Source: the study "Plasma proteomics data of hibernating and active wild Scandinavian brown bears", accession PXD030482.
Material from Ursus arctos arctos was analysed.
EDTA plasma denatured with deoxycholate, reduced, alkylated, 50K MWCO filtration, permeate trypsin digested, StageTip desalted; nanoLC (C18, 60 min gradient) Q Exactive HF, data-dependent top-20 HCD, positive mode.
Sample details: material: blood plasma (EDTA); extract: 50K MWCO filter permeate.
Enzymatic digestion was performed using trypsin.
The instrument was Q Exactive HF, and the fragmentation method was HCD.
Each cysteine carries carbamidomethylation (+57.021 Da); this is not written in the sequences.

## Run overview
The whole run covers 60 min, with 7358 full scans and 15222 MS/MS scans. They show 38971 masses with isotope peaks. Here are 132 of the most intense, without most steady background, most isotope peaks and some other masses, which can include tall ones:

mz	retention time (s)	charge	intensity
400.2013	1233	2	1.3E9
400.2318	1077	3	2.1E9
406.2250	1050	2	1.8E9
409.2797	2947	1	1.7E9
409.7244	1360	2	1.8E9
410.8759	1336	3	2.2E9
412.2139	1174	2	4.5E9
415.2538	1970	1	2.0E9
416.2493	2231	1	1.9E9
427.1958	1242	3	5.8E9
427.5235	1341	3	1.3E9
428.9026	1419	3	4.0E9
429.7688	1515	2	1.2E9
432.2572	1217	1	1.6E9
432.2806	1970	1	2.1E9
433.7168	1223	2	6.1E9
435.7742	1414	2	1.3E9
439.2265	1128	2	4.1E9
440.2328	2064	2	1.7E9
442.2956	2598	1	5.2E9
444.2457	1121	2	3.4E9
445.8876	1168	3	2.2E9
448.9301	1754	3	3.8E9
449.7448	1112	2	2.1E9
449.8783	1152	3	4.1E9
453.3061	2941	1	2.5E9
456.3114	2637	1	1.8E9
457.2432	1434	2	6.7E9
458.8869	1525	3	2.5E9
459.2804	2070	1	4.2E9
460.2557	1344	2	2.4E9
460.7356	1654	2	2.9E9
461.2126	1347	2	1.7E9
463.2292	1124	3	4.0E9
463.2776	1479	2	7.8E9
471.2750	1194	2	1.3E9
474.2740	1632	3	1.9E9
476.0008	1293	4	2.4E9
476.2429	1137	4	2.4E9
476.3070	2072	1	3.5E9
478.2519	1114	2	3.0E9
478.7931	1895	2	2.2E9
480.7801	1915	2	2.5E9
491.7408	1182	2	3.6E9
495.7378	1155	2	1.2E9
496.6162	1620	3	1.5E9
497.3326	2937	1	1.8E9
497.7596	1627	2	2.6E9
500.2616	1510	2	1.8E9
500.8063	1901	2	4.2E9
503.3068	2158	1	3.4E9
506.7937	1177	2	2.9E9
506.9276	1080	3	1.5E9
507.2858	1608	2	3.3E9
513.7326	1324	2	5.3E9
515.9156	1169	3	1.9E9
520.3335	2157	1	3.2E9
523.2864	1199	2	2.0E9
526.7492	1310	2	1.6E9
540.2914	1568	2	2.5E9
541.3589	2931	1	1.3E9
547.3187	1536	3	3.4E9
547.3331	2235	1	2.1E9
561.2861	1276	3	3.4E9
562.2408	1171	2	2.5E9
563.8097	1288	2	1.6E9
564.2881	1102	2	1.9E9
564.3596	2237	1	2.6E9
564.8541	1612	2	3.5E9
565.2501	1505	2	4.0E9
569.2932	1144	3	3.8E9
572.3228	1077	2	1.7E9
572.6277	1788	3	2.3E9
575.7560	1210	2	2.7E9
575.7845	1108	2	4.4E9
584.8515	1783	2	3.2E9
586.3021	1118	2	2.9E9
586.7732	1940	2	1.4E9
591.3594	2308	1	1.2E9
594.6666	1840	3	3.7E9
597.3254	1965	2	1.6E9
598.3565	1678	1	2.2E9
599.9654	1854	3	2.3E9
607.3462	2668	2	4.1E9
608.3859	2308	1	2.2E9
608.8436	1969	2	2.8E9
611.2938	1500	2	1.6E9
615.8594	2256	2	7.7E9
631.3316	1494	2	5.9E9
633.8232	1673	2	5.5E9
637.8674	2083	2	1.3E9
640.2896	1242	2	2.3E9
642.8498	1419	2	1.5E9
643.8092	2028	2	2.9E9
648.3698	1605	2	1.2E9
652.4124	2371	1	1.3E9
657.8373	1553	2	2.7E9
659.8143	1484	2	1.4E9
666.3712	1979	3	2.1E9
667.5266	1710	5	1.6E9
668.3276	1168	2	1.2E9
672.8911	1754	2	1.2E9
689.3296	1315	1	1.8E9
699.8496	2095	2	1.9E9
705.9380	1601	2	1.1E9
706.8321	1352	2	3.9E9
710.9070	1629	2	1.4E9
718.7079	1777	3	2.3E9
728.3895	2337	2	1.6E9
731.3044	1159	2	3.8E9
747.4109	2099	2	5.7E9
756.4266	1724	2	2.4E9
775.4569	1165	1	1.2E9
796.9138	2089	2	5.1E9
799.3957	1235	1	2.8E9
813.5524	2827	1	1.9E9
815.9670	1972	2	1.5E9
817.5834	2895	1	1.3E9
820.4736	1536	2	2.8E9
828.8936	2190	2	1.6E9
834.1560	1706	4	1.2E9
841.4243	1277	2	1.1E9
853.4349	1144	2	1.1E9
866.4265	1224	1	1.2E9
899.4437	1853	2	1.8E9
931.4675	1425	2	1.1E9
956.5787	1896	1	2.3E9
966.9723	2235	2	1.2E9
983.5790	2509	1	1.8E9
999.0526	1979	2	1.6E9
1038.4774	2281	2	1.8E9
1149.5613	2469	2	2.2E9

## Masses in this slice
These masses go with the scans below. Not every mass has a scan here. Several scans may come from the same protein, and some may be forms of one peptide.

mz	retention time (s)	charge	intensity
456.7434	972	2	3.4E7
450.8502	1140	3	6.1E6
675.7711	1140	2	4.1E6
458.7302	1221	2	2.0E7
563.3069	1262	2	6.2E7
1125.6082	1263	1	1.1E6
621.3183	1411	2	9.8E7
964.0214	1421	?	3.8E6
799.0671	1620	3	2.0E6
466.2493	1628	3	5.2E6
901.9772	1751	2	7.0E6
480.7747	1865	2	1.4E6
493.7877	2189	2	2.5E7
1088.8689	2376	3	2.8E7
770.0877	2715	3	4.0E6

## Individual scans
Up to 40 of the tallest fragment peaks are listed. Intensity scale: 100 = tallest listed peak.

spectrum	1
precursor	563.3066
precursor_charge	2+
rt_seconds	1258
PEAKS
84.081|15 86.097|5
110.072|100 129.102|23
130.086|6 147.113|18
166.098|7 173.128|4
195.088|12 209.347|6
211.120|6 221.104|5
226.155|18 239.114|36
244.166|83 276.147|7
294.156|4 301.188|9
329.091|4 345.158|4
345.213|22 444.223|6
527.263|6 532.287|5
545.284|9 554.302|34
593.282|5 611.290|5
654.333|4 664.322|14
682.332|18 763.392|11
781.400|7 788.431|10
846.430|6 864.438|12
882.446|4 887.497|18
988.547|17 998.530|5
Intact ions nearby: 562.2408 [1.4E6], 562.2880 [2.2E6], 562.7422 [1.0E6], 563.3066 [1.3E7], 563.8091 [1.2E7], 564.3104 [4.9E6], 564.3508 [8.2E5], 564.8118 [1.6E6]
Sequence: HTVSWAVTPK (confidence 99%)
Protein: Alpha-2-macroglobulin (LOC103669158, A0A384CLK6, Ursus maritimus)
Fragment assignments:
84.081: imm K-NH3
110.072: imm H
129.102: y1-H2O
130.086: y1-NH3
147.113: y1
211.120: a2
221.104: b2-H2O
226.155: y2-H2O
239.114: b2
244.166: y2
345.158: int SWA
345.213: y3
444.223: int VSWA
554.302: precursor-H2O²⁺
593.282: b5-H2O
611.290: b5
654.333: a6
664.322: b6-H2O
682.332: b6
763.392: b7-H2O
781.400: b7
788.431: y7
864.438: b8-H2O
882.446: b8
887.497: y8
988.547: y9

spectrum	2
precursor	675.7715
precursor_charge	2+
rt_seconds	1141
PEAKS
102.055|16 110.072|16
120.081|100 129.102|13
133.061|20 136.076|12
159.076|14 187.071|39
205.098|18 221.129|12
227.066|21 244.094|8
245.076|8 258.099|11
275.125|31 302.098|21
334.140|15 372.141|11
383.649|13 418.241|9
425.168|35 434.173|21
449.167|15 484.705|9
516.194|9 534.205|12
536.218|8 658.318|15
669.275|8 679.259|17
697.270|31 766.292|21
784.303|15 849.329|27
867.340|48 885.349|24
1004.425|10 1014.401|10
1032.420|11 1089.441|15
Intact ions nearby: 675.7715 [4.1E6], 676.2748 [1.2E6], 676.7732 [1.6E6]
Sequence: HHDGSYSTFGEN (confidence 99%)
Protein: Alpha-2-macroglobulin (LOC103669158, A0A384CLK6, Ursus maritimus)
Fragment assignments:
102.055: imm E
110.072: imm H
120.081: imm F
133.061: y1
136.076: imm Y
159.076: int GE-CO
187.071: int GE
205.098: int FG
244.094: y2-H2O
245.076: y2-NH3
275.125: b2
302.098: y3-NH3
334.140: int FGE
372.141: b3-H2O
383.649: b7-H2O²⁺
434.173: b8-H2O²⁺
449.167: y4-NH3
516.194: b5-H2O
534.205: b5
536.218: b10-H2O²⁺
669.275: a6
679.259: b6-H2O
697.270: b6
766.292: b7-H2O
784.303: b7
867.340: b8-H2O
885.349: b8
1004.425: a9
1014.401: b9-H2O
1032.420: b9
1089.441: b10

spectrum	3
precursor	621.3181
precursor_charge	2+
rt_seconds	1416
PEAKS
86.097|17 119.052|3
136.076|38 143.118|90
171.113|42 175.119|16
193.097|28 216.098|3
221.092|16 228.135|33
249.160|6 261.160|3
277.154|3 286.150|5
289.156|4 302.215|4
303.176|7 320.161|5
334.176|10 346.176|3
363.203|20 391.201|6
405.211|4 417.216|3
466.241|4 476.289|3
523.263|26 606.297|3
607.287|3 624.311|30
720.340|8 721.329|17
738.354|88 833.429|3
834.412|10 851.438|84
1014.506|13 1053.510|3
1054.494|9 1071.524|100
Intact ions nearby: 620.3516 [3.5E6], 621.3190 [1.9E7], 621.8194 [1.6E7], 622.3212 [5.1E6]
Sequence: AVGYLNTGYQR (confidence 99%)
Protein: Alpha-2-macroglobulin (LOC103669158, A0A384CLK6, Ursus maritimus)
Fragment assignments:
86.097: imm L/I
136.076: imm Y
143.118: a2
171.113: b2
175.119: y1
193.097: int GY-CO
216.098: int NT
221.092: int GY
228.135: b3
249.160: int YL-CO
277.154: int YL
286.150: y2-NH3
303.176: y2
320.161: int VGY
334.176: int GYL
363.203: a4
391.201: b4
417.216: y7-H2O²⁺
466.241: y3
523.263: y4
606.297: y5-H2O
607.287: y5-NH3
624.311: y5
720.340: y6-H2O
721.329: y6-NH3
738.354: y6
833.429: y7-H2O
834.412: y7-NH3
851.438: y7
1014.506: y8
1053.510: y9-H2O
1054.494: y9-NH3
1071.524: y9

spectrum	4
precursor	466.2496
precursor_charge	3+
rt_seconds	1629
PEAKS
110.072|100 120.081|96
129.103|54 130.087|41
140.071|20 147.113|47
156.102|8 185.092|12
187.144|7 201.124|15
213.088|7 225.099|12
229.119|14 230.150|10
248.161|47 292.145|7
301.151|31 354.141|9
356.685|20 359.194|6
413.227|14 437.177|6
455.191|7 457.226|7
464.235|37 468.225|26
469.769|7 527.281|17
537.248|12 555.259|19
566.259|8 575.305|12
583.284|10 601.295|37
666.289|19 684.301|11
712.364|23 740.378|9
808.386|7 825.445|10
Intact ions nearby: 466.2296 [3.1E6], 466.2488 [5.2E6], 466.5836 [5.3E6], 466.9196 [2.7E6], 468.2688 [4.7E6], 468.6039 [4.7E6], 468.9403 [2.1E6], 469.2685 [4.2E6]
Sequence: ETLDLLHEEAVK (confidence 99%)
Protein: Alpha-2-macroglobulin (LOC103669158, A0A384CLK6, Ursus maritimus)
Fragment assignments:
110.072: imm H
129.103: y1-H2O
130.087: y1-NH3
147.113: y1
213.088: b2-H2O
356.685: y6²⁺
413.227: y7²⁺
469.769: y8²⁺
527.281: y9²⁺
575.305: y5
712.364: y6
825.445: y7

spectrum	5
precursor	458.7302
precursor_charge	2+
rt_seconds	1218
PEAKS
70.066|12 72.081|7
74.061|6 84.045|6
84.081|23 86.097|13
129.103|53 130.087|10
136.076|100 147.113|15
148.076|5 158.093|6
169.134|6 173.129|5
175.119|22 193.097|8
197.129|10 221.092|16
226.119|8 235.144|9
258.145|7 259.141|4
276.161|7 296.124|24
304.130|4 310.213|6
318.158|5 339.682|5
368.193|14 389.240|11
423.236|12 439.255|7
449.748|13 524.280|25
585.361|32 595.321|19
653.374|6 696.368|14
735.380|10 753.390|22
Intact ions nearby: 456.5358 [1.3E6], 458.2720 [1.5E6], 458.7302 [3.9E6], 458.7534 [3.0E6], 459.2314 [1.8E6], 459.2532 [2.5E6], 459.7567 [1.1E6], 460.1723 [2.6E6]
Sequence: YGTATFTR (confidence 99%)
Protein: Alpha-2-macroglobulin (LOC103669158, A0A384CLK6, Ursus maritimus)
Fragment assignments:
74.061: imm T
136.076: imm Y
158.093: y1-NH3
175.119: y1
193.097: a2
221.092: b2
259.141: y2-NH3
304.130: b3-H2O
339.682: y6-H2O²⁺
368.193: y7-H2O²⁺
423.236: y3
524.280: y4
595.321: y5
696.368: y6
735.380: y7-H2O
753.390: y7

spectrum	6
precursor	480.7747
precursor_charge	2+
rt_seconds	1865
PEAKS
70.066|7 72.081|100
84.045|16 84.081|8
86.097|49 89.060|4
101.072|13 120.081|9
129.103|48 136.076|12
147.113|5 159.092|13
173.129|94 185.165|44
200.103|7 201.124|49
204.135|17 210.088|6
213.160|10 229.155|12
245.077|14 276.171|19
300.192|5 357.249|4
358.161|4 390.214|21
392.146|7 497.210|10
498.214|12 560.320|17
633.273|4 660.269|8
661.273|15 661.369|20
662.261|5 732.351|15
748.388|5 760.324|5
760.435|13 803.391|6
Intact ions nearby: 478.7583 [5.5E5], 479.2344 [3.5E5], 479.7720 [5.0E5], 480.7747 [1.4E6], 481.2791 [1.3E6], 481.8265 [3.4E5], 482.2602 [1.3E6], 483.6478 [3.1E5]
Sequence: SLVTGLWGK (confidence 90%)
Protein: Hemoglobin subunit beta (HBB, P68011, Ursus maritimus) (or a close relative)
Fragment assignments:
72.081: imm V
84.081: imm K-NH3
86.097: imm L/I
129.103: y1-H2O
147.113: y1
159.092: imm W
173.129: a2
185.165: int LV-CO
201.124: b2
204.135: y2
213.160: int LV
300.192: b3
390.214: y3
560.320: y5
661.369: y6
760.435: y7

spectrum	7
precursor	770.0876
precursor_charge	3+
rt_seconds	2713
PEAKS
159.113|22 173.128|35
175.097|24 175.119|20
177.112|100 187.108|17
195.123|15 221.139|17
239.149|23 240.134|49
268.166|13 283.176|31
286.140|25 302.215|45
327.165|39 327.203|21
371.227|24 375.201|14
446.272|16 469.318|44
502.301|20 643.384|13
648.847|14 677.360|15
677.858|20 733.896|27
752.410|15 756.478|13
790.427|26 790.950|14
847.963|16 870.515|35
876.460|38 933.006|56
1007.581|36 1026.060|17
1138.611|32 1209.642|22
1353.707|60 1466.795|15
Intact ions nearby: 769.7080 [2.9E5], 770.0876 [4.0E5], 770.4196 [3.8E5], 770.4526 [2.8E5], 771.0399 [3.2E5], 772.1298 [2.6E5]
Sequence: ASVSVLGDLLGSAMHNIQNLLR (confidence 99%)
Protein: Alpha-2-macroglobulin (LOC103669158, A0A384CLK6, Ursus maritimus)
Fragment assignments:
159.113: int SV-CO
175.119: y1
187.108: int SV
240.134: b3-H2O
286.140: int LGD
327.165: b4-H2O
371.227: int LLGS
643.384: y5
648.847: y11²⁺
677.360: y12²⁺
677.858: y12²⁺ isotope
733.896: y13²⁺
756.478: y6
790.427: y14²⁺
847.963: y15²⁺
870.515: y7
876.460: y16²⁺
933.006: y17²⁺
1007.581: y8
1026.060: y19²⁺
1138.611: y9
1209.642: y10
1353.707: y12
1466.795: y13

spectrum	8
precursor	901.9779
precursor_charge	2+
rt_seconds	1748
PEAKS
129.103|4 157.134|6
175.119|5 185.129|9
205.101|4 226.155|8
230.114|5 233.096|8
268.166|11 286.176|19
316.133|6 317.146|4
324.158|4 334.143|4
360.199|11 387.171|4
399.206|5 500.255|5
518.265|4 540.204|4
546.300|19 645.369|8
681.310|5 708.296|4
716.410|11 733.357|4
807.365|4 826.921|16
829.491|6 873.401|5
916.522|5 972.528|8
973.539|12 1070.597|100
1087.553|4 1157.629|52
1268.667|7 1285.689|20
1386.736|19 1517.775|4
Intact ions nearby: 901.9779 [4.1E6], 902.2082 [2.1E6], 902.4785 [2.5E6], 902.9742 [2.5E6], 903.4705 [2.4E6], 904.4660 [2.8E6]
Sequence: AITMTQSPGSLAVSVGQR (confidence 99%)
Protein: Ig-like domain-containing protein (A0A452TS32, Ursus maritimus)
Fragment assignments:
157.134: a2
175.119: y1
185.129: b2
205.101: int TM-CO
230.114: int TQ
233.096: int TM
268.166: b3-H2O
286.176: b3
316.133: int TMT-H2O
317.146: int TQS
334.143: int TMT
360.199: y3
399.206: b4-H2O
500.255: b5-H2O
518.265: b5
546.300: y5
645.369: y6
716.410: y7
733.357: b7
829.491: y8
916.522: y9
973.539: y10
1070.597: y11
1087.553: b11
1157.629: y12
1268.667: y13-NH3
1285.689: y13
1386.736: y14
1517.775: y15

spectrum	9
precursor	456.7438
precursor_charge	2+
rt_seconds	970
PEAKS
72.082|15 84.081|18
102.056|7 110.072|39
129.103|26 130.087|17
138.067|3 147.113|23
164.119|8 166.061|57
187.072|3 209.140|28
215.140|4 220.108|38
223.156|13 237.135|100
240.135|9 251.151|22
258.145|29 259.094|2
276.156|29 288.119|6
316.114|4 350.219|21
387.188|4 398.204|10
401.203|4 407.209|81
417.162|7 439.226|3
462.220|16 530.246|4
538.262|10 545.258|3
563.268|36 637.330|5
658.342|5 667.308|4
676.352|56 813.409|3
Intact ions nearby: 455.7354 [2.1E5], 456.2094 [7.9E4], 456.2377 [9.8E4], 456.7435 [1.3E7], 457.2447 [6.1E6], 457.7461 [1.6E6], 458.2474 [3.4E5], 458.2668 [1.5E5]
Sequence: VHLTGEEK (confidence 99%)
Protein: Hemoglobin subunit beta (HBB, P68011, Ursus maritimus) (or a close relative)
Fragment assignments:
72.082: imm V
84.081: imm K-NH3
102.056: imm E
110.072: imm H
129.103: y1-H2O
130.087: y1-NH3
147.113: y1
187.072: int GE
209.140: a2
215.140: int LT
223.156: int HL-CO
237.135: b2
251.151: int HL
258.145: y2-H2O
259.094: int EE
276.156: y2
288.119: int TGE
316.114: int GEE
350.219: b3
387.188: y3-H2O
398.204: y7-H2O²⁺
401.203: int LTGE
407.209: y7²⁺
417.162: int TGEE
462.220: y4
545.258: y5-H2O
563.268: y5
637.330: b6
658.342: y6-H2O
676.352: y6
813.409: y7

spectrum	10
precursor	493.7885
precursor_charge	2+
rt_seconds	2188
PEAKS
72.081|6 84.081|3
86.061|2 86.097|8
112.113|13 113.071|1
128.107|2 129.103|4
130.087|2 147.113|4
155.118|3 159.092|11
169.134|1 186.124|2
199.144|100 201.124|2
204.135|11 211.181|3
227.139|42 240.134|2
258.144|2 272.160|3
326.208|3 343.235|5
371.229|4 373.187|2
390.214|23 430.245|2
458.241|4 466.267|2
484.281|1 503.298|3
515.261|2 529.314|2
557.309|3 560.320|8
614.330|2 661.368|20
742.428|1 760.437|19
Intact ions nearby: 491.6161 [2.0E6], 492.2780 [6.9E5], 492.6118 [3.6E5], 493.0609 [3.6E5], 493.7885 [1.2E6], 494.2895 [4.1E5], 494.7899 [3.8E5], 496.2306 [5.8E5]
Compared with scan 6, the neutral mass is about 26.03 Da heavier. Recurring here: that scan's y1, y2, y3, y5, y6 and y7.
Sequence: (+26)-SLVTGLWGK (confidence 80%); another sequence or form (confidence 20%)
Protein: Hemoglobin subunit beta (HBB, P68011, Ursus maritimus) (or a close relative), if the peptide is right
Fragment assignments:
72.081: imm V
84.081: imm K-NH3
86.061: a1
86.097: imm L/I
129.103: y1-H2O
130.087: y1-NH3
147.113: y1
159.092: imm W
186.124: y2-H2O
199.144: a2
201.124: int VT
204.135: y2
227.139: b2
240.134: int VTG-H2O
258.144: int VTG
272.160: int TGL
326.208: b3
371.229: int LVTG
373.187: y3-NH3
390.214: y3
458.241: int TGLW
466.267: b5-H2O
484.281: b5
503.298: y4
560.320: y5
661.368: y6
742.428: y7-H2O
760.437: y7

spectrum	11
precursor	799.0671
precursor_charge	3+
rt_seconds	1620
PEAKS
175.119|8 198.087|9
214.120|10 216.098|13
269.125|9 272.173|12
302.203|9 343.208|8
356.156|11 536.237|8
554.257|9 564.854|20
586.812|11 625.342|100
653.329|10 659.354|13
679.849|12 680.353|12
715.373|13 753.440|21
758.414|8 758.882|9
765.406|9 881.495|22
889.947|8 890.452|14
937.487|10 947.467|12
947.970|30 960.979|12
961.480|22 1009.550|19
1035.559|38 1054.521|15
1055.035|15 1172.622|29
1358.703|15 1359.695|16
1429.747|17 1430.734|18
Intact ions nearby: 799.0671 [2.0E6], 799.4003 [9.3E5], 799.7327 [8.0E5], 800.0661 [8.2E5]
Sequence: ASQSVSSYLNWYQQKPGQAPR (confidence 99%)
Protein: a variant or close relative of Ig-like domain-containing protein (A0A452TS32, Ursus maritimus)
Fragment assignments:
175.119: y1
198.087: int SQ-H2O
216.098: int SQ
269.125: b3-H2O
272.173: y2
343.208: y3
356.156: b4-H2O
586.812: y10²⁺
625.342: y6
679.849: y11²⁺
680.353: y11²⁺ isotope
753.440: y7
881.495: y8
1009.550: y9
1055.035: y18²⁺
1172.622: y10
1358.703: y11
1359.695: y11 isotope

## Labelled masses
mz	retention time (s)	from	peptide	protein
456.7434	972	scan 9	VHLTGEEK	HBB (or a close relative)
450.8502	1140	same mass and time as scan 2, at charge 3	HHDGSYSTFGEN	Alpha-2-macroglobulin (A0A384CLK6)
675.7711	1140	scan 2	HHDGSYSTFGEN	Alpha-2-macroglobulin (A0A384CLK6)
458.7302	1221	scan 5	YGTATFTR	Alpha-2-macroglobulin (A0A384CLK6)
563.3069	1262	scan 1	HTVSWAVTPK	Alpha-2-macroglobulin (A0A384CLK6)
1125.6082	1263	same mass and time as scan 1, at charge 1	HTVSWAVTPK	Alpha-2-macroglobulin (A0A384CLK6)
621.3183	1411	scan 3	AVGYLNTGYQR	Alpha-2-macroglobulin (A0A384CLK6)
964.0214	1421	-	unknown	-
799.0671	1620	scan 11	ASQSVSSYLNWYQQKPGQAPR	a variant or close relative of Ig-like domain-containing protein (A0A452TS32)
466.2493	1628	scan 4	ETLDLLHEEAVK	Alpha-2-macroglobulin (A0A384CLK6)
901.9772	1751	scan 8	AITMTQSPGSLAVSVGQR	Ig-like domain-containing protein (A0A452TS32)
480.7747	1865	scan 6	SLVTGLWGK	HBB (or a close relative)
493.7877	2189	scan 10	(+26)-SLVTGLWGK (uncertain)	HBB (or a close relative), if the peptide is right
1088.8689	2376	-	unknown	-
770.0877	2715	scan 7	ASVSVLGDLLGSAMHNIQNLLR	Alpha-2-macroglobulin (A0A384CLK6)

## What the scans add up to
- Scans 1, 2, 3, 4, 5 and 7: 6 peptides of Alpha-2-macroglobulin (LOC103669158, A0A384CLK6, Ursus maritimus). These scans cover residues 880-889, 972-993, 1030-1040, 1046-1057, 1191-1202 and 1290-1297 of its 1500 residues.
- Scans 6 and 9: 2 peptides of Hemoglobin subunit beta (HBB, P68011, Ursus maritimus). These scans cover residues 1-17 of its 146 residues. Scan 10 may belong here too.
- Scans 8 and 11: 2 peptides of Ig-like domain-containing protein (A0A452TS32, Ursus maritimus) or of its close relatives.